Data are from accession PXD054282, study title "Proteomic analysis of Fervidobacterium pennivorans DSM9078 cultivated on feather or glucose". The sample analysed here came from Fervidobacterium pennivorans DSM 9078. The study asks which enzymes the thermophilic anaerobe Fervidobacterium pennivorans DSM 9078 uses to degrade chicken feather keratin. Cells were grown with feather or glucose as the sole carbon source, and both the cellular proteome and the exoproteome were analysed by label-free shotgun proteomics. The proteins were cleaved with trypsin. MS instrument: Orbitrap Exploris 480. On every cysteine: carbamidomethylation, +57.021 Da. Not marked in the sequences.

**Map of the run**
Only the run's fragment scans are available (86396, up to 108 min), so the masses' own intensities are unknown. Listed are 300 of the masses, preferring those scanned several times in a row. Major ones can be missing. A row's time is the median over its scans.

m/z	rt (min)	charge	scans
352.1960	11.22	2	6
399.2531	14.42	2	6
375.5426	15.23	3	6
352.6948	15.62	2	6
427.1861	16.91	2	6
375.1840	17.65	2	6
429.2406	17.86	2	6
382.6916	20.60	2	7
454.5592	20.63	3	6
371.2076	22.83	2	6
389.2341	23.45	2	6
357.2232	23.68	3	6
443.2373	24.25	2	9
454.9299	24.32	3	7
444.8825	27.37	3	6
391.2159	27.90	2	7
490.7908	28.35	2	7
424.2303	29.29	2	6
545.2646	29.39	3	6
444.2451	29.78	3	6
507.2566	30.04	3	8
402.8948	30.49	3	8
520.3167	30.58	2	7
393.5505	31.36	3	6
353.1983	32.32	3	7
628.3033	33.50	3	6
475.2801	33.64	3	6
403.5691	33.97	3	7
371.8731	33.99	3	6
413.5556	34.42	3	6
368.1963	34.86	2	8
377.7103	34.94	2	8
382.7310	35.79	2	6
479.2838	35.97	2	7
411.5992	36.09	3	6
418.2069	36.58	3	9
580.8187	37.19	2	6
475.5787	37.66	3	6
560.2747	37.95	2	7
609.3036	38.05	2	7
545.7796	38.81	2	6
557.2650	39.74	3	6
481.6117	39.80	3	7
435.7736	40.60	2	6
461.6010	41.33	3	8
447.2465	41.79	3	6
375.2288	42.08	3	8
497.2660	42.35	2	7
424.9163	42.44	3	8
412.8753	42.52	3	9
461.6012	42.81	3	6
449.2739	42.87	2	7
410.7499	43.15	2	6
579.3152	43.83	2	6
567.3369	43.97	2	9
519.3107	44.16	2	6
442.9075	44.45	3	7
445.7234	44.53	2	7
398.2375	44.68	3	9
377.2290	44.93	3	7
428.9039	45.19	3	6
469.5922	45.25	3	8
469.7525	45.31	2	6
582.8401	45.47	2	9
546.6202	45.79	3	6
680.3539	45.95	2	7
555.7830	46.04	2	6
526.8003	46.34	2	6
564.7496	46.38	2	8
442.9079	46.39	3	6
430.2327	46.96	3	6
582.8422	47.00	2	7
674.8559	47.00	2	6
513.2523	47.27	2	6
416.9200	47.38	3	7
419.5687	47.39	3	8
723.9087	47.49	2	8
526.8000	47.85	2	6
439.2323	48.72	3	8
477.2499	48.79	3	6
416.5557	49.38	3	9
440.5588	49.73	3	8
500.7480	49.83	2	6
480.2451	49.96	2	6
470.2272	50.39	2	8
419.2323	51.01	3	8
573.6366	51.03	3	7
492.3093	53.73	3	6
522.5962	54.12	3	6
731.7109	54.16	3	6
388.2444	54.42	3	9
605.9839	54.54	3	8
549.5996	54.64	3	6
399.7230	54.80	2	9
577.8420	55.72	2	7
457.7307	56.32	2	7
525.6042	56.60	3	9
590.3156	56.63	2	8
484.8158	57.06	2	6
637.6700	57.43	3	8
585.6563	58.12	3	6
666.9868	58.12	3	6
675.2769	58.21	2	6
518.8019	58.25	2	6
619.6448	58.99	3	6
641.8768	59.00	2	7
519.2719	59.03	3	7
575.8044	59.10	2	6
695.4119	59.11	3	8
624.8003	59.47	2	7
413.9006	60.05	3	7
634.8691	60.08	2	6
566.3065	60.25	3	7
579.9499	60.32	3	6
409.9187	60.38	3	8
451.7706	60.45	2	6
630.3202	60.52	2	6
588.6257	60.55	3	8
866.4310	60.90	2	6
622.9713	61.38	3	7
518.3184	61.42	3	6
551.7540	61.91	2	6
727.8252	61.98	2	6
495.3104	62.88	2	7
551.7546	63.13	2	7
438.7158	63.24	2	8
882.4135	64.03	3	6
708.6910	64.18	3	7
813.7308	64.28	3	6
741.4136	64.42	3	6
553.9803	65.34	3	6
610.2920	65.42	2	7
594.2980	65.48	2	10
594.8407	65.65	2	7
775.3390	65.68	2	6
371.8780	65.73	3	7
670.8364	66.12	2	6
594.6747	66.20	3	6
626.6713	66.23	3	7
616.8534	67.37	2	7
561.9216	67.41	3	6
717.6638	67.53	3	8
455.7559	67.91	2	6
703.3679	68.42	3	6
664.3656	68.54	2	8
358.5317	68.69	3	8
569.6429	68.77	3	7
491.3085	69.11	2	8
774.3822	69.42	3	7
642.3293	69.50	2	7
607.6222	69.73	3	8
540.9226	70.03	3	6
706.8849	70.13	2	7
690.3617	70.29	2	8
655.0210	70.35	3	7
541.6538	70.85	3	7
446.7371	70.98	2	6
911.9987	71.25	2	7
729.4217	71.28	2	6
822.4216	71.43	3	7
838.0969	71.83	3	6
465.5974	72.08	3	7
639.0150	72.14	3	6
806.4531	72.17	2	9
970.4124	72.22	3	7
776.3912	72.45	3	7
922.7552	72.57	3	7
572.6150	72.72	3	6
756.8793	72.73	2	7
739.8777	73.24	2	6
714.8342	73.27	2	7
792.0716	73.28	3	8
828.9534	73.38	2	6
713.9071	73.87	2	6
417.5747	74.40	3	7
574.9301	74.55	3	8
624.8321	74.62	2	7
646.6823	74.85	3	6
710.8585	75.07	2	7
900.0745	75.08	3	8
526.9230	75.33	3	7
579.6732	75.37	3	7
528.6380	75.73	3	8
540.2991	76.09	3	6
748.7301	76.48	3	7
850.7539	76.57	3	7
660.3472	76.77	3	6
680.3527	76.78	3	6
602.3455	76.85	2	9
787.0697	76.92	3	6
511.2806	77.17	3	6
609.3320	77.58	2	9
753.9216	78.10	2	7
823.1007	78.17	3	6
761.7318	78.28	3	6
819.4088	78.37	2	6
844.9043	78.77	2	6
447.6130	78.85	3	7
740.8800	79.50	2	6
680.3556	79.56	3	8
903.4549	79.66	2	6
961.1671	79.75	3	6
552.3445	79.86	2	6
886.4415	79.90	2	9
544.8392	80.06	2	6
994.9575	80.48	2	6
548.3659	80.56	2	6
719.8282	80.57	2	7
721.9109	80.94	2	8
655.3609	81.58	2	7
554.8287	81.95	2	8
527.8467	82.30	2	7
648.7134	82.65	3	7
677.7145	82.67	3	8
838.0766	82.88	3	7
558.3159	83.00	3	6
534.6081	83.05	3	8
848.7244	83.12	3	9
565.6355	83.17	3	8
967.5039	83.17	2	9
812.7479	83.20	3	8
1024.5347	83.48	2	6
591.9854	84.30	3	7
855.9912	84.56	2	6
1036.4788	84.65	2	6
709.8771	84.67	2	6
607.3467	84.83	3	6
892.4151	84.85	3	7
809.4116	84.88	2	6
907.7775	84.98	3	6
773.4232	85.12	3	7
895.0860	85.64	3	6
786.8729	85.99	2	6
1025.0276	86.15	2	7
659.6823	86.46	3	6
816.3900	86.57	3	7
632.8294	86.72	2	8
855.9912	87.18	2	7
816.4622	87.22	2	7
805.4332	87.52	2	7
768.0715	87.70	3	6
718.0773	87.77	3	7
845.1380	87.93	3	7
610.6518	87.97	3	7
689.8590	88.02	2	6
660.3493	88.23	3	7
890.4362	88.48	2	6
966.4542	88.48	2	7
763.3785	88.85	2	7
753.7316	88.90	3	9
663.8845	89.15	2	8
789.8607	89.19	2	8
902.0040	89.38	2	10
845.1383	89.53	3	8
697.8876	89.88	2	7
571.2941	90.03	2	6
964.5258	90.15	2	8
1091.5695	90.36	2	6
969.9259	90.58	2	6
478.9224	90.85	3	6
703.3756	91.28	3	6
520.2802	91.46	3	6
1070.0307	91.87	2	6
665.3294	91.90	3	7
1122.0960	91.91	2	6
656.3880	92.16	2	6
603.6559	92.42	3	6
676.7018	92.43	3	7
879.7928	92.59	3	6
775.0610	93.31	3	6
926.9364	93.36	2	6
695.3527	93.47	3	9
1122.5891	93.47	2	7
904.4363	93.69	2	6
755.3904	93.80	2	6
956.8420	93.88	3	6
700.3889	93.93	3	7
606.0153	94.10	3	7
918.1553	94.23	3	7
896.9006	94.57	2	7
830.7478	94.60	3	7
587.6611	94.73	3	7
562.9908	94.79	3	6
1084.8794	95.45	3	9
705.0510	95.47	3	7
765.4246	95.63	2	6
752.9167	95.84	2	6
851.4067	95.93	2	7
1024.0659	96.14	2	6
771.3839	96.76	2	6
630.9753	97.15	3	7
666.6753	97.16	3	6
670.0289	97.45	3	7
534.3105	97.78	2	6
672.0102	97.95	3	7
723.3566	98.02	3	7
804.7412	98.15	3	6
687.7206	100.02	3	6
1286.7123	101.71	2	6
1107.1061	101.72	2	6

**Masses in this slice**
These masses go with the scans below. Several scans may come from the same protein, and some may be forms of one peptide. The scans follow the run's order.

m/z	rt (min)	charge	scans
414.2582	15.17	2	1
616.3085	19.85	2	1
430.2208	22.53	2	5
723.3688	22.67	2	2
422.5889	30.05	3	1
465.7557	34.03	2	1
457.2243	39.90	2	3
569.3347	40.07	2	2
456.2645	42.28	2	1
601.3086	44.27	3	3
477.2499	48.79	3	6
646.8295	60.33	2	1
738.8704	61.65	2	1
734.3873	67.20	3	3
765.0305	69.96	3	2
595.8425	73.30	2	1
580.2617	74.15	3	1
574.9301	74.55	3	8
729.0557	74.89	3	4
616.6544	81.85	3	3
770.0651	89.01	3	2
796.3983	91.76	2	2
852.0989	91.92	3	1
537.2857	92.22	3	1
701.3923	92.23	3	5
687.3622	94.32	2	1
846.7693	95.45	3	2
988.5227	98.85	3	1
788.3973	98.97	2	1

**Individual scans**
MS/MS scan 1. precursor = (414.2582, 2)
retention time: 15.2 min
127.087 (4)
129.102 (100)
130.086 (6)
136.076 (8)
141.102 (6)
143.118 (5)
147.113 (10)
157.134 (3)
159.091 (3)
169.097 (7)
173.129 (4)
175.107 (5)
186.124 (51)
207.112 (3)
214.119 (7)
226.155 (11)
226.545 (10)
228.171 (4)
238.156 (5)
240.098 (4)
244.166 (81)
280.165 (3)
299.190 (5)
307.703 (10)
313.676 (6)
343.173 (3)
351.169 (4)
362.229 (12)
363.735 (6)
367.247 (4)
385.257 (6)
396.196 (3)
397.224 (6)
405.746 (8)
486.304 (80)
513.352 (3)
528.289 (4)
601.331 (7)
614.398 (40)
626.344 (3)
Annotated peaks: none made
Candidates, best first: not identified

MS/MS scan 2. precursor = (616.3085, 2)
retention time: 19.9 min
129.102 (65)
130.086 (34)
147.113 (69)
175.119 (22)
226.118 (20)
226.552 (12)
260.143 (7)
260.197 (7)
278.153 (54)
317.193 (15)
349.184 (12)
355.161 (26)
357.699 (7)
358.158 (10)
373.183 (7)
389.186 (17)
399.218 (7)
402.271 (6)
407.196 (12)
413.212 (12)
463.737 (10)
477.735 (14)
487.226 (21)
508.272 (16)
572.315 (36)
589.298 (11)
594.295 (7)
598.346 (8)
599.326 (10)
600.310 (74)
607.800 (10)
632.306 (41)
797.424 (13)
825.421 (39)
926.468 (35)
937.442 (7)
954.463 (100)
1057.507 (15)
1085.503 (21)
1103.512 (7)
Annotated peaks: 129.102 y1-H2O, 130.086 y1-NH3, 147.113 y1, 226.118 int PQ, 260.143 y2-H2O, 278.153 y2, 349.184 b6 2+, 355.161 int PQE, 373.183 b3, 389.186 y3-H2O, 407.196 y3, 413.212 b7 2+, 477.735 b8 2+, 487.226 b4, 508.272 y8 2+, 572.315 a5, 600.310 b5, 607.800 parent-NH3 2+, 632.306 y5, 797.424 a7, 825.421 b7, 926.468 a8, 937.442 b8-NH3, 954.463 b8, 1057.507 a9, 1085.503 b9
Candidates, best first:
* TDRNIPQEMK 0.99
Protein: Uncharacterized protein (Ferpe_0829, H9UBQ2)

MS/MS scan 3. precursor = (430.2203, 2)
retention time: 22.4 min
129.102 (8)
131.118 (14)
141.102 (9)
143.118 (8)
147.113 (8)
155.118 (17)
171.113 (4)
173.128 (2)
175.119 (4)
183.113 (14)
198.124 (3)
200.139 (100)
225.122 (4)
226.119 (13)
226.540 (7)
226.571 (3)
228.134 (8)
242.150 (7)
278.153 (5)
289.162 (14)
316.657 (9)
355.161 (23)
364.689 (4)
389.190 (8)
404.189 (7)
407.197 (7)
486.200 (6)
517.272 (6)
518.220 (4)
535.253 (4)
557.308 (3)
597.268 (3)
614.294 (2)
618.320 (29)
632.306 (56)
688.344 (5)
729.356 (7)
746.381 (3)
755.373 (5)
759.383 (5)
Compared with scan 2, this peptide measures about 372.18 Da lighter. The peaks in common include scan 2's y1, y2, y3 and y5. Moved by the same mass: scan 2's b5 to 228.134 (b2 here).
Annotated peaks: 129.102 y1-H2O, 147.113 y1, 198.124 int PQ-CO, 200.139 a2, 226.119 int PQ, 228.134 b2, 278.153 y2, 316.657 y5 2+, 355.161 int PQE, 364.689 y6-NH3 2+, 407.197 y3, 486.200 int PQEM, 535.253 y4, 614.294 y5-H2O, 632.306 y5
Candidates, best first:
* NIPQEMK 0.99
Protein: Uncharacterized protein (Ferpe_0829, H9UBQ2)

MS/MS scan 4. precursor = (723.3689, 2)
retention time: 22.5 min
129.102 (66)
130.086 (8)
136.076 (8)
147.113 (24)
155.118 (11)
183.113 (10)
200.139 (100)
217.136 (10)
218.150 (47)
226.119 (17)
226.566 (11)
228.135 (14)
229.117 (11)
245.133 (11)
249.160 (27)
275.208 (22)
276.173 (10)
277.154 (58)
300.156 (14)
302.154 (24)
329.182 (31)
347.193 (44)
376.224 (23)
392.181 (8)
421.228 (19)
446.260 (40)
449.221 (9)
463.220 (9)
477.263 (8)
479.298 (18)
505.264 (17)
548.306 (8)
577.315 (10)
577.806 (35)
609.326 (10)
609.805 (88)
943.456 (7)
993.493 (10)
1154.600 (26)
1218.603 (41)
Relative to scan 3, this peptide measures about 586.30 Da heavier. Shared peaks include that scan's b2 and y1. Shifted by that mass, divided by the ion's charge: that scan's y3 to 993.493 (y8 here), y5 to 1218.603 (y10 here), y5 2+ to 609.805 (y10 2+ here).
Annotated peaks: 129.102 y1-H2O, 130.086 y1-NH3, 147.113 y1, 200.139 a2, 228.135 b2, 329.182 y3-H2O, 347.193 y3, 577.806 y10-CH4SO 2+, 609.805 y10 2+, 993.493 y8, 1154.600 y10-CH4SO, 1218.603 y10
Candidates, best first:
* NIPQEM(+15.99)KELAEK 0.85
* NIPQEM(+15.99)KELEAK 0.05
The order of two neighbouring residues is in doubt.
Protein: Uncharacterized protein (Ferpe_0829, H9UBQ2)

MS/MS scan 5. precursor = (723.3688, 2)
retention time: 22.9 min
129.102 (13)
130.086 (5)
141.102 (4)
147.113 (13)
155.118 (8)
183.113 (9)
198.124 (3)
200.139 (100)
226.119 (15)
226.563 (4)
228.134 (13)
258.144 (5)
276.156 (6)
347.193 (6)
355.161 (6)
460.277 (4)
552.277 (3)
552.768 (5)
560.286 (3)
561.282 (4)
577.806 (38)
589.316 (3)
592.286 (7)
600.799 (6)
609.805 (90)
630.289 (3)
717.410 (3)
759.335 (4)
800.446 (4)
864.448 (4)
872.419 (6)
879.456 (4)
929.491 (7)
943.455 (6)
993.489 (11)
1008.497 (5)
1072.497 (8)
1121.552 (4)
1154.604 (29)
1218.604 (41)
The same precursor as scan 4 and at about the same time. Recurring here: that scan's b2, y1, y3, y8, y10 and y10 2+.
Annotated peaks: 129.102 y1-H2O, 130.086 y1-NH3, 147.113 y1, 198.124 int PQ-CO, 200.139 a2, 226.119 int PQ, 228.134 b2, 258.144 y2-H2O, 276.156 y2, 347.193 y3, 355.161 int PQE, 460.277 y4, 552.277 y9-H2O 2+, 552.768 y9-NH3 2+, 561.282 y9 2+, 577.806 y10-CH4SO 2+, 589.316 y5, 600.799 y10-H2O 2+, 609.805 y10 2+, 630.289 int PQEM(+15.99)K, 717.410 y6, 759.335 int PQEM(+15.99)KE, 800.446 y7-CH4SO, 864.448 y7, 929.491 y8-CH4SO, 993.489 y8, 1121.552 y9, 1154.604 y10-CH4SO, 1218.604 y10
Candidates, best first:
* NIPQEM(+15.99)KELAEK 0.99
Protein: Uncharacterized protein (Ferpe_0829, H9UBQ2)

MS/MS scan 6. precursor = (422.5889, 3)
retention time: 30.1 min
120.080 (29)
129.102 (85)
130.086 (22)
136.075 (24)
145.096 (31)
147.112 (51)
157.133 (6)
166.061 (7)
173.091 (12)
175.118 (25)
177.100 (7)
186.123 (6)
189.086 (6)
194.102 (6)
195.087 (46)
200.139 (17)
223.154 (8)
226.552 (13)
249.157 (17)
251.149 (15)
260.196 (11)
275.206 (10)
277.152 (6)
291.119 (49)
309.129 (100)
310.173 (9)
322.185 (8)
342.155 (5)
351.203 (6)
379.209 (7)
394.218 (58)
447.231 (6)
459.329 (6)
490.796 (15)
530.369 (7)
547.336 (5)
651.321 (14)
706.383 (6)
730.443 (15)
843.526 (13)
Annotated peaks: 129.102 y1-H2O, 130.086 y1-NH3, 145.096 a2, 147.112 y1, 173.091 b2, 275.206 y2, 322.185 int AIH, 459.329 y4, 490.796 y9 2+, 530.369 y5, 547.336 y10 2+, 730.443 y7, 843.526 y8
Candidates, best first:
* TAIHIAEAALKK 0.99
Protein: Uncharacterized protein (Ferpe_0829, H9UBQ2)

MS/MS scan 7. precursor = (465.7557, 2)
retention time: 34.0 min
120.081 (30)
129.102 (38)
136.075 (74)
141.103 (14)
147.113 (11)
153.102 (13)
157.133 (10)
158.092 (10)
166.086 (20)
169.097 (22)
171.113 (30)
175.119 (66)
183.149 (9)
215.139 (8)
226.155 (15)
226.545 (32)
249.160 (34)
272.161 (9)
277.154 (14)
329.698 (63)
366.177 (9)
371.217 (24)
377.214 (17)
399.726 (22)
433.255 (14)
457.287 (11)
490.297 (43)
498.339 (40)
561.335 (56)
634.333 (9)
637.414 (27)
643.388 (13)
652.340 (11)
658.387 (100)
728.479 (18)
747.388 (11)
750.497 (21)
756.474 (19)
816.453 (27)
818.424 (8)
Annotated peaks: 120.081 imm. F, 166.086 y1, 169.097 b2-NH3, 634.333 b6-H2O, 652.340 b6
Candidates, best first:
* KGHEVTIF 0.60
Protein: Uncharacterized protein (Ferpe_0829, H9UBQ2), if the peptide is right

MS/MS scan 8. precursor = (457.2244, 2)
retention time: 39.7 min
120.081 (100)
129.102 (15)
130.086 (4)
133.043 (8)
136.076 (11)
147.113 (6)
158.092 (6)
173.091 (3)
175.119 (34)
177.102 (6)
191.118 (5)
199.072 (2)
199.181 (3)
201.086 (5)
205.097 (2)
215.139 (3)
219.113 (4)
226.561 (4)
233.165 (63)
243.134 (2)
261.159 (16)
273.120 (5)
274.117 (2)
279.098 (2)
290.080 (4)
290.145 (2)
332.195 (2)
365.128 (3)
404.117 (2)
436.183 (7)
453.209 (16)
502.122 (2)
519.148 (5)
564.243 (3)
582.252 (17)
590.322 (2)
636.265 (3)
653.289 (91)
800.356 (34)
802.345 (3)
Annotated peaks: 120.081 imm. F, 136.076 imm. Y, 158.092 y1-NH3, 173.091 int AE-CO, 175.119 y1, 191.118 int FA-CO, 201.086 int AE, 219.113 int FA, 233.165 a2, 261.159 b2, 273.120 y2-NH3, 279.098 int YD, 290.145 y2, 332.195 b3, 436.183 y3-NH3, 453.209 y3, 564.243 y4-H2O, 582.252 y4, 636.265 y5-NH3, 653.289 y5, 800.356 y6
Candidates, best first:
* LFAEYDR 0.99
Protein: Uncharacterized protein (Ferpe_0829, H9UBQ2)

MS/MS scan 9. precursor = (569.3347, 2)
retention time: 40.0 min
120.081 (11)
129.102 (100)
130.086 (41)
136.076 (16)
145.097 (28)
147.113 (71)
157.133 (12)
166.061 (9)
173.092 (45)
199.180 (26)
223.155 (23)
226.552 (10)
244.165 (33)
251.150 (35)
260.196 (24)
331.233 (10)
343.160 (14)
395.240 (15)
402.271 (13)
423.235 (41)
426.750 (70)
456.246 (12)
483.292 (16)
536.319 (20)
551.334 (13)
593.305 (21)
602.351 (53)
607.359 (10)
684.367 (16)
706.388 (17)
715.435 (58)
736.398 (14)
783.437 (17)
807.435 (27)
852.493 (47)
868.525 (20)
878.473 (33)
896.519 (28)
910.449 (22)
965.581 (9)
Against scan 6, this peptide measures about 128.09 Da lighter. Recurring here: that scan's b2 and y1. Shifted by that mass, divided by the ion's charge: scan 6's y4 to 331.233 (y3 here), y5 to 402.271 (y4 here), y7 to 602.351 (y6 here), y8 to 715.435 (y7 here), y9 2+ to 426.750 (y8 2+ here).
Annotated peaks: 129.102 y1-H2O, 130.086 y1-NH3, 145.097 a2, 147.113 y1, 173.092 b2, 223.155 int IH-CO, 251.150 int IH, 260.196 y2, 331.233 y3, 343.160 int AEAA, 395.240 a4, 402.271 y4, 423.235 b4, 426.750 y8 2+, 483.292 y9 2+, 536.319 b5, 602.351 y6, 607.359 b6, 715.435 y7, 736.398 b7, 807.435 b8, 852.493 y8, 878.473 b9, 965.581 y9
Candidates, best first:
* TAIHIAEAALK 0.99
Protein: Uncharacterized protein (Ferpe_0829, H9UBQ2)

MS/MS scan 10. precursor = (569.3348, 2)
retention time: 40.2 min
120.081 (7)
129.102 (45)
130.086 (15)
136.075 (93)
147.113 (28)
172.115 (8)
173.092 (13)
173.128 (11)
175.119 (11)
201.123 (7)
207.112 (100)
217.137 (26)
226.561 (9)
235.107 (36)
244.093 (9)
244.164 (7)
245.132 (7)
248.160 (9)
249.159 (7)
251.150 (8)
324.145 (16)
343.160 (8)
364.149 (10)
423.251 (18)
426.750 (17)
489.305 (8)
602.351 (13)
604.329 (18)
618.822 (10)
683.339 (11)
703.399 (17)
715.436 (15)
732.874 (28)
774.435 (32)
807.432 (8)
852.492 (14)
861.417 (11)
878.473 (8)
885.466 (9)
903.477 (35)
Same precursor as scan 9 and at about the same time. The peaks in common include scan 9's b2, b8, b9, y1, y6, y7, y8 and y8 2+.
Annotated peaks: 129.102 y1-H2O, 130.086 y1-NH3, 147.113 y1, 173.092 b2, 426.750 y8 2+, 602.351 y6, 715.436 y7, 807.432 b8, 852.492 y8, 878.473 b9
Candidates, best first:
* TAIHIAEAALK 0.99
Protein: Uncharacterized protein (Ferpe_0829, H9UBQ2)

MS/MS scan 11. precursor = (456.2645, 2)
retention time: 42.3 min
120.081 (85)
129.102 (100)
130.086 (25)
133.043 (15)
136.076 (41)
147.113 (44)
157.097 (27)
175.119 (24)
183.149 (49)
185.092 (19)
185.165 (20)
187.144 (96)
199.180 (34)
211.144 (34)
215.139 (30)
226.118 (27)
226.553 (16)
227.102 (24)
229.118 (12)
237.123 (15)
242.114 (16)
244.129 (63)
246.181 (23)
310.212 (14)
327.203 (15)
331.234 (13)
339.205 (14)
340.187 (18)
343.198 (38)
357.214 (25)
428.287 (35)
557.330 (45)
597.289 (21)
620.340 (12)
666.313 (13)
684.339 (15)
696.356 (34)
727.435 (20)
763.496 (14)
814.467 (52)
Annotated peaks: 129.102 y1-H2O, 130.086 y1-NH3, 147.113 y1, 157.097 a2, 185.092 b2, 242.114 b3, 331.234 y3, 340.187 int LPE, 557.330 y5, 727.435 y7, 814.467 y8
Candidates, best first:
* PSGLPELAK 0.99
Protein: Uncharacterized protein (Ferpe_0829, H9UBQ2)

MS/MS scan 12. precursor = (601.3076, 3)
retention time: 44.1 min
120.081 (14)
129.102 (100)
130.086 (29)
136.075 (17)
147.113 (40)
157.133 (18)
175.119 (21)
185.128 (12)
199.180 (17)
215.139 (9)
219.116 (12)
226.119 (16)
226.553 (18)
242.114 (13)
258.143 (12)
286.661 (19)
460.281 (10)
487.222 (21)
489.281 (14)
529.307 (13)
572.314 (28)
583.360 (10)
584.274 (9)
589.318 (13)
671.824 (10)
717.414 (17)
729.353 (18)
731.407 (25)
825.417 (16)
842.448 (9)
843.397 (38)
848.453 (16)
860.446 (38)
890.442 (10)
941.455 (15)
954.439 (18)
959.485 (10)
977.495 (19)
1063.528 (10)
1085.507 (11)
Relative to scan 2, this peptide measures about 570.30 Da heavier. The peaks in common include that scan's b4, b7, b9 and y1. Shifted by that mass: scan 2's y2 to 848.453 (y7 here), y3 to 977.495 (y8 here).
Annotated peaks: 129.102 y1-H2O, 130.086 y1-NH3, 147.113 y1, 258.143 y2-H2O, 460.281 y4, 487.222 b4, 589.318 y5, 671.824 b11 2+, 717.414 y6, 825.417 b7, 848.453 y7, 959.485 y8-H2O, 977.495 y8, 1085.507 b9
Candidates, best first:
* TDRNIPQEMKELAEK 0.90
* TDRNPIQEMKELAEK 0.05
The order of two neighbouring residues is in doubt.
Protein: Uncharacterized protein (Ferpe_0829, H9UBQ2)

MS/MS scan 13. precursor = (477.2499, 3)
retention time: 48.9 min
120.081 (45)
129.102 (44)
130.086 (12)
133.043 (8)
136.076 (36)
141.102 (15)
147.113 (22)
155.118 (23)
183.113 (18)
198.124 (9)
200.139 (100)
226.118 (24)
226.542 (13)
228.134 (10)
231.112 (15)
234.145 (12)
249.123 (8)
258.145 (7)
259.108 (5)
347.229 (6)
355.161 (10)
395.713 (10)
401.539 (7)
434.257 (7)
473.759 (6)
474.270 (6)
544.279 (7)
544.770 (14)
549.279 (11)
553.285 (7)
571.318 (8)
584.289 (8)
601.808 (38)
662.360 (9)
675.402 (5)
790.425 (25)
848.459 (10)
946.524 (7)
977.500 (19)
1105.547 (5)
Against scan 5, this peptide measures about 16.00 Da lighter. Shared peaks include that scan's b2 and y1. Moved by the same mass, divided by the ion's charge: that scan's y7 to 848.459, y8 to 977.500, y9 to 1105.547, y9 2+ to 553.285, y10 2+ to 601.808.
Annotated peaks: 129.102 y1-H2O, 130.086 y1-NH3, 147.113 y1, 198.124 int PQ-CO, 200.139 a2, 226.118 int PQ, 228.134 b2, 258.145 y2-H2O, 355.161 int PQE, 401.539 y10 3+, 544.279 y9-H2O 2+, 544.770 y9-NH3 2+, 553.285 y9 2+, 571.318 y5-H2O, 601.808 y10 2+, 848.459 y7, 977.500 y8, 1105.547 y9
Candidates, best first:
* NIPQEMKELAEK 0.90
Protein: Uncharacterized protein (Ferpe_0829, H9UBQ2)

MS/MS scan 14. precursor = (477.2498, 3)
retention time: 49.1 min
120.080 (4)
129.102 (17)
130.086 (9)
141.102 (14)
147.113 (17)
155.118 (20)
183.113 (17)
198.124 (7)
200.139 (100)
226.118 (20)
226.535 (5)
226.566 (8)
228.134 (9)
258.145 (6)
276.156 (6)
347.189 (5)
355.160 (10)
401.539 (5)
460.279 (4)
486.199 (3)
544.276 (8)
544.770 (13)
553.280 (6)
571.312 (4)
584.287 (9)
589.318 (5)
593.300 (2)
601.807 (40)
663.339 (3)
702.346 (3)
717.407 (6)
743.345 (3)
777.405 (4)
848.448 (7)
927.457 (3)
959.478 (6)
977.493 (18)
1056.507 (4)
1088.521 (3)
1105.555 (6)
The same precursor as scan 13 and at about the same time. Recurring here: scan 13's b2, y1, y7, y8, y9, y9 2+, y10 2+ and y10 3+.
Annotated peaks: 129.102 y1-H2O, 130.086 y1-NH3, 147.113 y1, 198.124 int PQ-CO, 200.139 a2, 226.118 int PQ, 228.134 b2, 258.145 y2-H2O, 276.156 y2, 347.189 y3, 355.160 int PQE, 401.539 y10 3+, 460.279 y4, 486.199 int PQEM, 544.276 y9-H2O 2+, 544.770 y9-NH3 2+, 553.280 y9 2+, 571.312 y5-H2O, 589.318 y5, 593.300 y10-NH3 2+, 601.807 y10 2+, 717.407 y6, 848.448 y7, 959.478 y8-H2O, 977.493 y8, 1088.521 y9-NH3, 1105.555 y9
Candidates, best first:
* NIPQEMKELAEK 0.99
Protein: Uncharacterized protein (Ferpe_0829, H9UBQ2)

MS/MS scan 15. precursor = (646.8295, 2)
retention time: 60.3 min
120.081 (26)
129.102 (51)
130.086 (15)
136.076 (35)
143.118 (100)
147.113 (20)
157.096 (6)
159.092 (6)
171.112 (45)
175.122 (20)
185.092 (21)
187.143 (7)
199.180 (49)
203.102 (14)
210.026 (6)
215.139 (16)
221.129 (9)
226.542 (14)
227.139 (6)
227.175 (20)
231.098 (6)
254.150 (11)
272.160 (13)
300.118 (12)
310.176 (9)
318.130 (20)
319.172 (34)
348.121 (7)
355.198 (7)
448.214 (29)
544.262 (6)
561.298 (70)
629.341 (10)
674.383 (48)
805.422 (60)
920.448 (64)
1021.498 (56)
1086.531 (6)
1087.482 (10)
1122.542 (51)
Annotated peaks: 143.118 a2, 171.112 b2, 185.092 int TT-H2O, 187.143 int IT-CO, 199.180 int II-CO, 203.102 int TT, 215.139 int IT, 227.175 int II, 254.150 b3-H2O, 272.160 b3, 300.118 int TTD-H2O, 318.130 int TTD, 319.172 y3, 348.121 int TDM, 355.198 b4-H2O, 448.214 y4, 561.298 y5, 674.383 y6, 805.422 y7, 920.448 y8, 1021.498 y9, 1122.542 y10
Candidates, best first:
* GITTDMIIEGSR 0.99
Protein: Uncharacterized protein (Ferpe_0829, H9UBQ2)

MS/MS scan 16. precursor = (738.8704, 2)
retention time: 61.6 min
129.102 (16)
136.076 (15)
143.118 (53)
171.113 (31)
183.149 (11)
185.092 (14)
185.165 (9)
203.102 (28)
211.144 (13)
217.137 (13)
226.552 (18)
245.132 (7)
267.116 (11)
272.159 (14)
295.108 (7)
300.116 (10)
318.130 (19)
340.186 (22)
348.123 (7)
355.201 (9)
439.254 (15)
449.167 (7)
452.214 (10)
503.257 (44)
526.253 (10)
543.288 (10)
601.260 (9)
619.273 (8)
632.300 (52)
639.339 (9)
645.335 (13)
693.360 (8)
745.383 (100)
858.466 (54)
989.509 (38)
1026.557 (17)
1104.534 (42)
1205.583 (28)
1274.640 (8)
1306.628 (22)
Compared with scan 15, this peptide measures about 184.08 Da heavier. Recurring here: that scan's b2 and b3. Moved by the same mass: that scan's y3 to 503.257 (y5 here), y4 to 632.300 (y6 here), y5 to 745.383 (y7 here), y6 to 858.466 (y8 here), y7 to 989.509 (y9 here).
Annotated peaks: 143.118 a2, 171.113 b2, 185.092 y2-H2O, 203.102 y2, 217.137 int MI-CO, 245.132 int MI, 272.159 b3, 318.130 int TTD, 348.123 int TDM, 355.201 b4-H2O, 449.167 int TTDM, 503.257 y5, 601.260 b6-H2O, 619.273 b6, 632.300 y6, 745.383 y7, 858.466 y8, 989.509 y9, 1104.534 y10, 1205.583 y11, 1274.640 b12, 1306.628 y12
Candidates, best first:
* GITTDMIIEGSRPS 0.99
Protein: Uncharacterized protein (Ferpe_0829, H9UBQ2)

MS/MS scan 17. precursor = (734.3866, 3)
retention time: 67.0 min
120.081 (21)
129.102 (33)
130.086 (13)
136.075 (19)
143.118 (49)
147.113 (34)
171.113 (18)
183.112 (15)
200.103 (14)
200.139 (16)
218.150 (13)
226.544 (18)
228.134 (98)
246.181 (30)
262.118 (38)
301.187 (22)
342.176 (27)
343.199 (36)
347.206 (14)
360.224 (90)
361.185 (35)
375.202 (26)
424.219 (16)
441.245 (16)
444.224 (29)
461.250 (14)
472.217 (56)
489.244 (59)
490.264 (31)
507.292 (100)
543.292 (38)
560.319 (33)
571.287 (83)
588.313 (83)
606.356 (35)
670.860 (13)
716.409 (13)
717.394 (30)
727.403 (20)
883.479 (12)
Annotated peaks: 129.102 y1-H2O, 130.086 y1-NH3, 143.118 a2, 147.113 y1, 171.113 b2, 200.139 y2-H2O, 218.150 y2, 670.860 y13 2+, 727.403 y14 2+
Candidates, best first:
* GITTDM(+15.99)IIEGSRPSGLPELAK 0.90
Protein: Uncharacterized protein (Ferpe_0829, H9UBQ2)

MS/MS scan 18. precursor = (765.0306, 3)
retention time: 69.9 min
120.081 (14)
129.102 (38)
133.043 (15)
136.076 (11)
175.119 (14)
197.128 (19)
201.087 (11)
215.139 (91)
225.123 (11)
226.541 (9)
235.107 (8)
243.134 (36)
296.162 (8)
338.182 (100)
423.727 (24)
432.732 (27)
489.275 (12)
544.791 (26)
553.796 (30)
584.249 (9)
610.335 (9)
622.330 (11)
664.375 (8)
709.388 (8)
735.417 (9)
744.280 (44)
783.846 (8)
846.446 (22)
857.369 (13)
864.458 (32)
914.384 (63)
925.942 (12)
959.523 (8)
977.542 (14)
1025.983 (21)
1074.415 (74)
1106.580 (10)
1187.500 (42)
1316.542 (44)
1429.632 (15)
Annotated peaks: 133.043 imm. C(cam), 136.076 imm. Y, 175.119 y1, 201.087 int AE, 215.139 a2, 225.123 b2-H2O, 243.134 b2, 296.162 b3-H2O, 338.182 y2, 423.727 b8-H2O 2+, 432.732 b8 2+, 489.275 b9 2+, 544.791 b10-H2O 2+, 553.796 b10 2+, 584.249 y4, 610.335 b11 2+, 709.388 b7-H2O, 744.280 y5, 783.846 y12 2+, 846.446 b8-H2O, 857.369 y6, 864.458 b8, 914.384 y7, 925.942 y15 2+, 959.523 b9-H2O, 977.542 b9, 1025.983 y17 2+, 1074.415 y8, 1106.580 b10, 1187.500 y9, 1316.542 y10, 1429.632 y11
Candidates, best first:
* ELAEKGVHIEICGICMDYR 0.99
Protein: Uncharacterized protein (Ferpe_0829, H9UBQ2)

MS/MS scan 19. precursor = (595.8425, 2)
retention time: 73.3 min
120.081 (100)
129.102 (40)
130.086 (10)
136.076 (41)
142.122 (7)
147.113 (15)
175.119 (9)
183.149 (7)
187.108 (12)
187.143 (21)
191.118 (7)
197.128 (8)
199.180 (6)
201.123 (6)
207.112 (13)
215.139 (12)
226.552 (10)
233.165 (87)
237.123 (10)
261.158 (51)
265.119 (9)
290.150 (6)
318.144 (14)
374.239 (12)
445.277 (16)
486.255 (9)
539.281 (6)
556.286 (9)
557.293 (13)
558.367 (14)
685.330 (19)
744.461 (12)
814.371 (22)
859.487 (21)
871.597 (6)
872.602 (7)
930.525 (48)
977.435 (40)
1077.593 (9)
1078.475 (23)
Annotated peaks: 120.081 imm. F, 129.102 y1-H2O, 130.086 y1-NH3, 147.113 y1, 187.108 int SV, 233.165 a2, 261.158 b2, 374.239 y3, 445.277 y4, 744.461 y7, 859.487 y8, 930.525 b9, 1077.593 y10
Candidates, best first:
* LFADSVLAINK 0.99
Protein: Uncharacterized protein (Ferpe_0829, H9UBQ2)

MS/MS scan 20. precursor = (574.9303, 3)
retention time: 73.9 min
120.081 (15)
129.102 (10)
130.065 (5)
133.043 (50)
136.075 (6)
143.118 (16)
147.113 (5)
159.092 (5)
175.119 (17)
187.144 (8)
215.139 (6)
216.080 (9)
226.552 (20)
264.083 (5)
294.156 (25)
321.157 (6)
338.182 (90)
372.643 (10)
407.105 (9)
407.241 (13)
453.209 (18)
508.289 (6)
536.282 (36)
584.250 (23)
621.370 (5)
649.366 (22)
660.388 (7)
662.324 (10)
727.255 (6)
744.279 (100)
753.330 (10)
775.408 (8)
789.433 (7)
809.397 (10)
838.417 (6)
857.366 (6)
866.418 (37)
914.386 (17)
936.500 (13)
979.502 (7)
Relative to scan 18, this peptide measures about 570.30 Da lighter. Recurring here: that scan's y1, y2, y4, y5, y6 and y7. Shifted by that mass: that scan's b8 to 294.156 (b3 here), b9 to 407.241 (b4 here), b10 to 536.282 (b5 here).
Annotated peaks: 129.102 a2, 133.043 imm. C(cam), 136.075 imm. Y, 175.119 y1, 294.156 b3, 321.157 y2-NH3, 338.182 y2, 372.643 y5 2+, 407.105 int CMD, 407.241 b4, 453.209 y3, 508.289 a5, 536.282 b5, 584.250 y4, 621.370 a6, 649.366 b6, 727.255 y5-NH3, 744.279 y5, 809.397 b7, 838.417 a8, 857.366 y6, 866.418 b8, 914.386 y7, 979.502 b9
Candidates, best first:
* GVHIEICGICMDYR 0.99
Protein: Uncharacterized protein (Ferpe_0829, H9UBQ2)

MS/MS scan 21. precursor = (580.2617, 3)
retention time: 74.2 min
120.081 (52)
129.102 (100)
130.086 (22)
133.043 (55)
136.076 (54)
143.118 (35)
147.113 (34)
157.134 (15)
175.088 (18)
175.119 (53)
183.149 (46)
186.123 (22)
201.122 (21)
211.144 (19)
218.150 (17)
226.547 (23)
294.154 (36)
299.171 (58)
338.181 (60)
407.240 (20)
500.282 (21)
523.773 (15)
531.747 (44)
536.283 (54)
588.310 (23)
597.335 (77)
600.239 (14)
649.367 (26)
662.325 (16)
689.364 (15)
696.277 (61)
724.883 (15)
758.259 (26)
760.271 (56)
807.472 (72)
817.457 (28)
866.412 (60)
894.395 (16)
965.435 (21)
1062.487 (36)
Compared with scan 20, the neutral mass is about 15.99 Da heavier. The peaks in common include that scan's b3, b4, b5, b6, b8, y1 and y2. Shifted by that mass: that scan's y4 to 600.239, y5 to 760.271.
Annotated peaks: 129.102 a2, 133.043 imm. C(cam), 136.076 imm. Y, 175.119 y1, 294.154 b3, 338.181 y2, 407.240 b4, 536.283 b5, 600.239 y4, 649.367 b6, 696.277 y5-CH4SO, 760.271 y5, 866.412 b8
Candidates, best first:
* GVHIEICGICM(+15.99)DYR 0.99
Protein: Uncharacterized protein (Ferpe_0829, H9UBQ2)
Probably mixed in: TGKVGFIGGIPIPPVER/3 at m/z 579.67, with 500.282 y4, 597.335 y5, 807.472 y7, 817.457 b9

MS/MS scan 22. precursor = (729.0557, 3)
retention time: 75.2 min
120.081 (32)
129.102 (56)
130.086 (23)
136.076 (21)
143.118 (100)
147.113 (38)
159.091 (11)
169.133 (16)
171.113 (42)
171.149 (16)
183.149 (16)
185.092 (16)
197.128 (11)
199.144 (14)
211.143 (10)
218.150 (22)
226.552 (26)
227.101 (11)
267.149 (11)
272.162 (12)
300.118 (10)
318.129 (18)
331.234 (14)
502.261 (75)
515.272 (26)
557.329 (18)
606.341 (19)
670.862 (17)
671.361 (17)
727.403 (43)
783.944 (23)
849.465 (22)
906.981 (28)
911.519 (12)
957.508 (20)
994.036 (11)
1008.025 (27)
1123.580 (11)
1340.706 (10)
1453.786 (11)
Against scan 17, this peptide measures about 15.99 Da lighter. Recurring here: scan 17's b2, y1, y2, y13 2+ and y14 2+.
Annotated peaks: 129.102 y1-H2O, 130.086 y1-NH3, 143.118 a2, 147.113 y1, 171.113 b2, 183.149 int LP-CO, 185.092 int PS, 211.143 int LP, 218.150 y2, 227.101 int PE, 272.162 b3, 300.118 int TTD-H2O, 318.129 int TTD, 331.234 y3, 557.329 y5, 606.341 y12 2+, 670.862 y13 2+, 671.361 y13 2+ M+1, 727.403 y14 2+, 783.944 y15 2+, 849.465 y16 2+, 906.981 y17 2+, 911.519 y9, 957.508 y18 2+, 1008.025 y19 2+, 1340.706 y13
Candidates, best first:
* GITTDMIIEGSRPSGLPELAK 0.99
Protein: Uncharacterized protein (Ferpe_0829, H9UBQ2)

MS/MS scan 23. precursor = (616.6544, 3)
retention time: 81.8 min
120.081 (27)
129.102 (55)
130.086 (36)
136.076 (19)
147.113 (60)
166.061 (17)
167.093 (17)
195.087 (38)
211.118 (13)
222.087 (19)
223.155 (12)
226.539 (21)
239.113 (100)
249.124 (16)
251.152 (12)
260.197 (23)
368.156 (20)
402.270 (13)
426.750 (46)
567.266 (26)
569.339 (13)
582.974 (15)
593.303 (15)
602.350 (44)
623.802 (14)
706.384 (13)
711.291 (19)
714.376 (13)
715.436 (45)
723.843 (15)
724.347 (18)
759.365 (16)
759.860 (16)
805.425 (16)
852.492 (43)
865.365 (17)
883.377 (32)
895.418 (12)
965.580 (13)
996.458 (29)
Relative to scan 10, the neutral mass is about 710.29 Da heavier. Recurring here: scan 10's y1, y6, y7, y8 and y8 2+. Moved by the same mass: scan 10's b2 to 883.377 (b8 here).
Annotated peaks: 129.102 y1-H2O, 130.086 y1-NH3, 147.113 y1, 211.118 a2, 223.155 int IH-CO, 239.113 b2, 251.152 int IH, 260.197 y2, 368.156 b3, 402.270 y4, 426.750 y8 2+, 567.266 b10 2+, 569.339 y11 2+, 582.974 y16 3+, 602.350 y6, 623.802 b11 2+, 711.291 b6, 715.436 y7, 723.843 b13 2+, 724.347 b13 2+ M+1, 759.365 b14 2+, 759.860 b14 2+ M+1, 805.425 y15 2+, 852.492 y8, 865.365 b8-H2O, 883.377 b8, 965.580 y9, 996.458 b9
Candidates, best first:
* THEDLDTAIHIAEAALK 0.99
Protein: Uncharacterized protein (Ferpe_0829, H9UBQ2)

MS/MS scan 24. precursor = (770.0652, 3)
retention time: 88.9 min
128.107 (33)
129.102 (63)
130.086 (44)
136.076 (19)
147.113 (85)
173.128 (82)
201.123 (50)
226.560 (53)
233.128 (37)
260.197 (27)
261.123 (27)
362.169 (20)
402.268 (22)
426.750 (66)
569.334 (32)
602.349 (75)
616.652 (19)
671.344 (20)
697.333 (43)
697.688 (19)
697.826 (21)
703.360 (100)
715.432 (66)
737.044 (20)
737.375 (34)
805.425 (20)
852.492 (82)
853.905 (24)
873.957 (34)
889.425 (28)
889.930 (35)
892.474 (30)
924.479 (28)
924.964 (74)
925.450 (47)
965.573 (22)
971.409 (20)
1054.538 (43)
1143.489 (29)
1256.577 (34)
Relative to scan 23, this peptide measures about 460.23 Da heavier. Shared peaks include scan 23's y4, y6, y7, y8, y8 2+, y9, y11 2+ and y15 2+.
Annotated peaks: 129.102 y1-H2O, 130.086 y1-NH3, 136.076 imm. Y, 147.113 y1, 173.128 a2, 201.123 b2, 233.128 int PY-CO, 260.197 y2, 261.123 int PY, 362.169 int TPY, 402.268 y4, 426.750 y8 2+, 569.334 y11 2+, 602.349 y6, 703.360 y19 3+, 715.432 y7, 737.044 y20 3+, 737.375 y20 3+ M+1, 805.425 y15 2+, 852.492 y8, 873.957 y16 2+, 924.479 y17 2+, 965.573 y9, 1054.538 y19 2+
Candidates, best first:
* VTPYTHEDLDTAIHIAEAALK 0.99
Protein: Uncharacterized protein (Ferpe_0829, H9UBQ2)

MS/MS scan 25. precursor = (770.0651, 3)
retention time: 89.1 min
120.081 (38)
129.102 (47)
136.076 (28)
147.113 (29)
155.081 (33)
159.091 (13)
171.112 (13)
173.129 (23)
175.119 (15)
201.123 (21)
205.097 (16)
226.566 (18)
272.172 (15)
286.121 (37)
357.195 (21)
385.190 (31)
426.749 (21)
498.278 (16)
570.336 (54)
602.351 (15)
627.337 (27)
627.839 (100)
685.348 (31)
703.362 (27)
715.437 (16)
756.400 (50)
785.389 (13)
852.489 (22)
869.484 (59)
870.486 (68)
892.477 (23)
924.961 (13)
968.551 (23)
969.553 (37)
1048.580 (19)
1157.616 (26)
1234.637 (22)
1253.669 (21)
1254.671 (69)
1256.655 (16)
Same precursor as scan 24 and at about the same time. The peaks in common include that scan's b2, y1, y6, y7, y8, y8 2+ and y19 3+.
Annotated peaks: 129.102 y1-H2O, 136.076 imm. Y, 147.113 y1, 173.129 a2, 201.123 b2, 426.749 y8 2+, 602.351 y6, 703.362 y19 3+, 715.437 y7, 852.489 y8
Candidates, best first:
* VTPYTHEDLDTAIHIAEAALK 0.90
Protein: Uncharacterized protein (Ferpe_0829, H9UBQ2)

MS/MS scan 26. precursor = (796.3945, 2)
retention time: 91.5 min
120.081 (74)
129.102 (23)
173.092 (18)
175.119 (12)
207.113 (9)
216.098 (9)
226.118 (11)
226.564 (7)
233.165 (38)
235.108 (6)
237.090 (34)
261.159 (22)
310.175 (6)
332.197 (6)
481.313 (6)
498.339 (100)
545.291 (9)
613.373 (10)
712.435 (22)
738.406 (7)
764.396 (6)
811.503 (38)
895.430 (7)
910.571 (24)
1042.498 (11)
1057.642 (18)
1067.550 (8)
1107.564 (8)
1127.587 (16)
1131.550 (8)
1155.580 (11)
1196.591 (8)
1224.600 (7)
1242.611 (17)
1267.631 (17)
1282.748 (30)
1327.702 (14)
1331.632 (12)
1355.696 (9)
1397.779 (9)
Compared with scan 8, this peptide measures about 678.34 Da heavier. Shared peaks include scan 8's b2 and b3. Moved by the same mass: that scan's y3 to 1131.550 (y9 here), y5 to 1331.632 (y11 here).
Annotated peaks: 120.081 imm. F, 173.092 y2-CH4SO, 233.165 a2, 237.090 y2, 261.159 b2, 332.197 b3, 764.396 parent-CH4SO 2+, 895.430 b7, 1042.498 b8, 1067.550 y9-CH4SO, 1127.587 a9, 1131.550 y9, 1155.580 b9, 1196.591 y10-CH4SO, 1224.600 b10-H2O, 1242.611 b10, 1267.631 y11-CH4SO, 1327.702 a11, 1331.632 y11, 1355.696 b11
Candidates, best first:
* LFAEYDRFISLM(+15.99)A 0.99
Protein: Uncharacterized protein (Ferpe_0829, H9UBQ2)
Probably mixed in: FSTNLSTLKDPQFVVVDPLLR/3 at m/z 797.11, with 175.119 y1, 235.108 b2, 498.339 y4, 712.435 y6, 811.503 y7, 910.571 y8, 1057.642 y9, 1107.564 b10, 1282.748 y11, 1397.779 y12

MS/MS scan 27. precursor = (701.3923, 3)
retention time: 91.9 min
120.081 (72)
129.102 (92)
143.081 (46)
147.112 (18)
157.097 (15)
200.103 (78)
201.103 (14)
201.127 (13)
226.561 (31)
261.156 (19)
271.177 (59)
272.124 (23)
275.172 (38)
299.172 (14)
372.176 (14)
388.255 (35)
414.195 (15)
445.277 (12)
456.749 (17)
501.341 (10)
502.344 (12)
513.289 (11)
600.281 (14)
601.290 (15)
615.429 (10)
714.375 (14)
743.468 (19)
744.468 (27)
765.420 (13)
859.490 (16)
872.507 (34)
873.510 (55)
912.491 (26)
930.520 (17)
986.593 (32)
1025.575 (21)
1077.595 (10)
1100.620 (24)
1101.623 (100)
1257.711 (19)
Relative to scan 19, this peptide measures about 911.48 Da heavier. The peaks in common include scan 19's y1, y4, y7, y8 and y10.
Annotated peaks: 120.081 imm. F, 129.102 y1-H2O, 147.112 y1, 261.156 y2, 445.277 y4, 456.749 b8 2+, 513.289 b9 2+, 714.375 b13-H2O 2+, 744.468 y7, 765.420 b7, 859.490 y8, 912.491 b8, 930.520 y9, 1025.575 b9, 1077.595 y10
Candidates, best first:
* KGHEVTIFLFADSVLAINK 0.99
Protein: Uncharacterized protein (Ferpe_0829, H9UBQ2)
Probably mixed in: AAGVDIEELIIGAK/2 at m/z 699.90, with 143.081 b2, 200.103 b3, 275.172 y3, 299.172 b4, 388.255 y4, 414.195 b5, 501.341 y5, 743.468 y7, 872.507 y8, 1100.620 y10

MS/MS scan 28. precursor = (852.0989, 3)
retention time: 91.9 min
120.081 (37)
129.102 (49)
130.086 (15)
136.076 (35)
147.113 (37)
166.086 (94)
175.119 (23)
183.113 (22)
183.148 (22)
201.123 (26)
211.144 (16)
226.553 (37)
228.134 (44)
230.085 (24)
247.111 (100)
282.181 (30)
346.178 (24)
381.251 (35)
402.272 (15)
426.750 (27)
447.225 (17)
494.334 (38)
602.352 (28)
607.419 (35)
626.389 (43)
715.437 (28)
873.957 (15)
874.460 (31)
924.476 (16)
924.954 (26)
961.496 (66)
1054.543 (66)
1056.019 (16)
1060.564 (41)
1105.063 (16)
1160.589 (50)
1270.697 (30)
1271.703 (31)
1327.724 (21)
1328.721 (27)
Against scan 24, this peptide measures about 246.10 Da heavier. Recurring here: scan 24's y1, y4, y6, y7, y8 2+, y16 2+, y17 2+ and y19 2+. Shifted by that mass: scan 24's b2 to 447.225 (b4 here).
Annotated peaks: 129.102 y1-H2O, 130.086 y1-NH3, 136.076 imm. Y, 147.113 y1, 183.113 b2-CH4SO, 247.111 b2, 282.181 b3-CH4SO, 346.178 b3, 402.272 y4, 426.750 y8 2+, 447.225 b4, 602.352 y6, 715.437 y7, 873.957 y16 2+, 874.460 y16 2+ M+1, 924.476 y17 2+, 1054.543 y19 2+, 1105.063 y20 2+
Candidates, best first:
* VM(+15.99)VTPYTHEDLDTAIHIAEAALK 0.90
Protein: Uncharacterized protein (Ferpe_0829, H9UBQ2)

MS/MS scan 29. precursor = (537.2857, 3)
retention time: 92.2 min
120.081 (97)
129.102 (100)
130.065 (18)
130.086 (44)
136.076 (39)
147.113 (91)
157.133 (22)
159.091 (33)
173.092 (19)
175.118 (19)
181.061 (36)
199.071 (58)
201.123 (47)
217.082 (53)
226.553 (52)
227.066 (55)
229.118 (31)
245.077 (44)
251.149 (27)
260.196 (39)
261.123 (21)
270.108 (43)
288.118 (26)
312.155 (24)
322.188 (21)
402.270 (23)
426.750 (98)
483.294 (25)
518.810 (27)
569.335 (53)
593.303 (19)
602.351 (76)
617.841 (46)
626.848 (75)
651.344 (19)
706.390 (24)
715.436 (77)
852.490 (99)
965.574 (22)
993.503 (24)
Relative to scan 23, the neutral mass is about 238.11 Da lighter. Recurring here: scan 23's y2, y4, y6, y7, y8, y8 2+, y9 and y11 2+.
Annotated peaks: 129.102 y1-H2O, 130.086 y1-NH3, 147.113 y1, 173.092 int TA, 201.123 int DL-CO, 217.082 a2, 227.066 b2-H2O, 229.118 int DL, 245.077 b2, 251.149 int IH, 260.196 y2, 270.108 int DTA-H2O, 288.118 int DTA, 322.188 int AIH, 402.270 y4, 426.750 y8 2+, 483.294 y9 2+, 518.810 y10 2+, 569.335 y11 2+, 602.351 y6, 617.841 y12-H2O 2+, 626.848 y12 2+, 715.436 y7, 852.490 y8, 965.574 y9
Candidates, best first:
* EDLDTAIHIAEAALK 0.99
Protein: Uncharacterized protein (Ferpe_0829, H9UBQ2)

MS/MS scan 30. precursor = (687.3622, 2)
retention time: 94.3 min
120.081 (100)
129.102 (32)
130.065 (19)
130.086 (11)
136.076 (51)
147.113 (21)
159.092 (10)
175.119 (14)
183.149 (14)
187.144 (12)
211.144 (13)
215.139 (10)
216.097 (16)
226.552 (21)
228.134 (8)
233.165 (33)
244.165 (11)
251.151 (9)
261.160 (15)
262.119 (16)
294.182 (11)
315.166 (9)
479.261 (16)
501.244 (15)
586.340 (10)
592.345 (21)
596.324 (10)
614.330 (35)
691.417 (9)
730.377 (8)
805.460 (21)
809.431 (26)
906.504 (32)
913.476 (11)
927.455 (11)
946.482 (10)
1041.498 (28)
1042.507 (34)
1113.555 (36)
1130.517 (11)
Annotated peaks: none made
Candidates, best first: unidentified

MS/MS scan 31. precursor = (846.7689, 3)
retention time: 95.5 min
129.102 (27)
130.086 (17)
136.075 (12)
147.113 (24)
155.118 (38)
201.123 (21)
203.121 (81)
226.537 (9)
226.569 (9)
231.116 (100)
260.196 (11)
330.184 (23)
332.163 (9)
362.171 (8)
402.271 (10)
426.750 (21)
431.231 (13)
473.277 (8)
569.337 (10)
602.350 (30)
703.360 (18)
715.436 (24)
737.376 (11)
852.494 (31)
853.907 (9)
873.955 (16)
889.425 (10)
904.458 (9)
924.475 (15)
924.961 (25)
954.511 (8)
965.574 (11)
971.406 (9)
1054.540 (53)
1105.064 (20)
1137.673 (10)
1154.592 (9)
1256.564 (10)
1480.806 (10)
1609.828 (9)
Relative to scan 28, the neutral mass is about 15.99 Da lighter. Recurring here: that scan's y4, y6, y7, y8 2+, y16 2+, y17 2+, y19 2+ and y20 2+. Moved by the same mass: that scan's b2 to 231.116, b3 to 330.184, b4 to 431.231.
Annotated peaks: 129.102 y1-H2O, 130.086 y1-NH3, 136.075 imm. Y, 147.113 y1, 201.123 int VT, 203.121 a2, 231.116 b2, 260.196 y2, 330.184 b3, 332.163 int MVT, 362.171 int TPY, 402.271 y4, 426.750 y8 2+, 431.231 b4, 569.337 y11 2+, 602.350 y6, 715.436 y7, 852.494 y8, 873.955 y16 2+, 924.475 y17 2+, 965.574 y9, 1054.540 y19 2+, 1105.064 y20 2+, 1137.673 y11, 1154.592 y21 2+, 1480.806 y14, 1609.828 y15
Candidates, best first:
* VMVTPYTHEDLDTAIHIAEAALK 0.99
Protein: Uncharacterized protein (Ferpe_0829, H9UBQ2)

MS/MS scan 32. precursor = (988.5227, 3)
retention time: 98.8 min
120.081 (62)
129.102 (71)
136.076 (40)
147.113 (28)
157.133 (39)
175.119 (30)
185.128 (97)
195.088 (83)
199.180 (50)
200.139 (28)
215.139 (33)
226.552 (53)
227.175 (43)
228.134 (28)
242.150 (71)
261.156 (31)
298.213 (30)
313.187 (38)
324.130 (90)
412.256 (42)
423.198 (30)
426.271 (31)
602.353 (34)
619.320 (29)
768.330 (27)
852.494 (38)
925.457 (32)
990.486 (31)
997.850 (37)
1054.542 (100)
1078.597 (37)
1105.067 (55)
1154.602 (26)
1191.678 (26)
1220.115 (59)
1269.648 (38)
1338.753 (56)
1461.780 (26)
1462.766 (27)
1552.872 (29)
Against scan 31, this peptide measures about 425.26 Da heavier. Recurring here: that scan's y1, y6, y8, y19 2+, y20 2+ and y21 2+.
Annotated peaks: 129.102 y1-H2O, 136.076 imm. Y, 147.113 y1, 157.133 a2, 185.128 b2, 298.213 b3, 313.187 int AIQ, 412.256 int AIQV, 426.271 b4, 602.353 y6, 852.494 y8, 1054.542 y19 2+, 1105.067 y20 2+, 1154.602 y21 2+, 1220.115 y22 2+, 1269.648 y23 2+
Candidates, best first:
* IAIQVMVTPYTHEDLDTAIHIAEAALK 0.90
Protein: Uncharacterized protein (Ferpe_0829, H9UBQ2)

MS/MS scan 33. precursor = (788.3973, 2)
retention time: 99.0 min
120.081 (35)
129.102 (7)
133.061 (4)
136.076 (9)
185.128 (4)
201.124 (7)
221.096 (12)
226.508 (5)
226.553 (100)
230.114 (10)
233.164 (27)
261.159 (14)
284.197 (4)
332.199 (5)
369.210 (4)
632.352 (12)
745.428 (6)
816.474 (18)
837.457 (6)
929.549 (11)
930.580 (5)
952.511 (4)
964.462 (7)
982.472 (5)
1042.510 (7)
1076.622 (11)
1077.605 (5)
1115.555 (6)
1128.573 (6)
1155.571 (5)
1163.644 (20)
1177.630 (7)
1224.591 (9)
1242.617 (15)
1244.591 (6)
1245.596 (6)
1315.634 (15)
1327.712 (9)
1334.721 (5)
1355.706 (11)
Relative to scan 26, the neutral mass is about 15.99 Da lighter. Recurring here: scan 26's b2, b3, b8, b9, b10 and b11. Shifted by that mass: scan 26's y2 to 221.096, y9 to 1115.555, y11 to 1315.634.
Annotated peaks: 120.081 imm. F, 136.076 imm. Y, 221.096 y2, 233.164 a2, 261.159 b2, 332.199 b3, 837.457 y7, 952.511 y8, 1042.510 b8, 1115.555 y9, 1155.571 b9, 1224.591 b10-H2O, 1242.617 b10, 1244.591 y10, 1245.596 y10 M+1, 1315.634 y11, 1327.712 a11, 1355.706 b11
Candidates, best first:
* LFAEYDRFISLMA 0.99
Protein: Uncharacterized protein (Ferpe_0829, H9UBQ2)

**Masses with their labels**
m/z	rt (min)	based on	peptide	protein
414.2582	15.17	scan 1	unlabelled	-
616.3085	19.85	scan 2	TDRNIPQEMK	Uncharacterized protein (H9UBQ2)
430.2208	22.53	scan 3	NIPQEMK	Uncharacterized protein (H9UBQ2)
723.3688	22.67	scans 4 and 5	NIPQEM(+15.99)KELAEK	Uncharacterized protein (H9UBQ2)
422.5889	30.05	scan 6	TAIHIAEAALKK	Uncharacterized protein (H9UBQ2)
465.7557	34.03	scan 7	KGHEVTIF (uncertain)	Uncharacterized protein (H9UBQ2), if the peptide is right
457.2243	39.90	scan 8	LFAEYDR	Uncharacterized protein (H9UBQ2)
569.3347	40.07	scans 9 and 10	TAIHIAEAALK	Uncharacterized protein (H9UBQ2)
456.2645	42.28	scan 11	PSGLPELAK	Uncharacterized protein (H9UBQ2)
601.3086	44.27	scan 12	TDRNIPQEMKELAEK	Uncharacterized protein (H9UBQ2)
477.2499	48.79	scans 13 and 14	NIPQEMKELAEK	Uncharacterized protein (H9UBQ2)
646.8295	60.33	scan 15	GITTDMIIEGSR	Uncharacterized protein (H9UBQ2)
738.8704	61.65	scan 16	GITTDMIIEGSRPS	Uncharacterized protein (H9UBQ2)
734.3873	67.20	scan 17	GITTDM(+15.99)IIEGSRPSGLPELAK	Uncharacterized protein (H9UBQ2)
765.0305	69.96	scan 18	ELAEKGVHIEICGICMDYR	Uncharacterized protein (H9UBQ2)
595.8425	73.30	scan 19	LFADSVLAINK	Uncharacterized protein (H9UBQ2)
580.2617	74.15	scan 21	GVHIEICGICM(+15.99)DYR	Uncharacterized protein (H9UBQ2)
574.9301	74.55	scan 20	GVHIEICGICMDYR	Uncharacterized protein (H9UBQ2)
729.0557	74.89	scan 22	GITTDMIIEGSRPSGLPELAK	Uncharacterized protein (H9UBQ2)
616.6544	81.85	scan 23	THEDLDTAIHIAEAALK	Uncharacterized protein (H9UBQ2)
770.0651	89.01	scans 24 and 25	VTPYTHEDLDTAIHIAEAALK	Uncharacterized protein (H9UBQ2)
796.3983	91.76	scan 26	LFAEYDRFISLM(+15.99)A	Uncharacterized protein (H9UBQ2)
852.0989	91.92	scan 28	VM(+15.99)VTPYTHEDLDTAIHIAEAALK	Uncharacterized protein (H9UBQ2)
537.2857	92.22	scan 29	EDLDTAIHIAEAALK	Uncharacterized protein (H9UBQ2)
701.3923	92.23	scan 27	KGHEVTIFLFADSVLAINK	Uncharacterized protein (H9UBQ2)
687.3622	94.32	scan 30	unlabelled	-
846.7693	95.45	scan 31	VMVTPYTHEDLDTAIHIAEAALK	Uncharacterized protein (H9UBQ2)
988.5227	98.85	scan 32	IAIQVMVTPYTHEDLDTAIHIAEAALK	Uncharacterized protein (H9UBQ2)
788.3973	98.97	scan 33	LFAEYDRFISLMA	Uncharacterized protein (H9UBQ2)

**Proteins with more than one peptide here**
- Scans 2, 3, 4, 5, 6, 8, 9, 10, 11, 12, 13, 14, 15, 16, 17, 18, 19, 20, 21, 22, 23, 24, 25, 26, 27, 28, 29, 31, 32 and 33: 21 peptides of Uncharacterized protein (Ferpe_0829, H9UBQ2). These scans cover residues 3-48 and 55-117 of its 117 residues. Scan 7 may belong here too.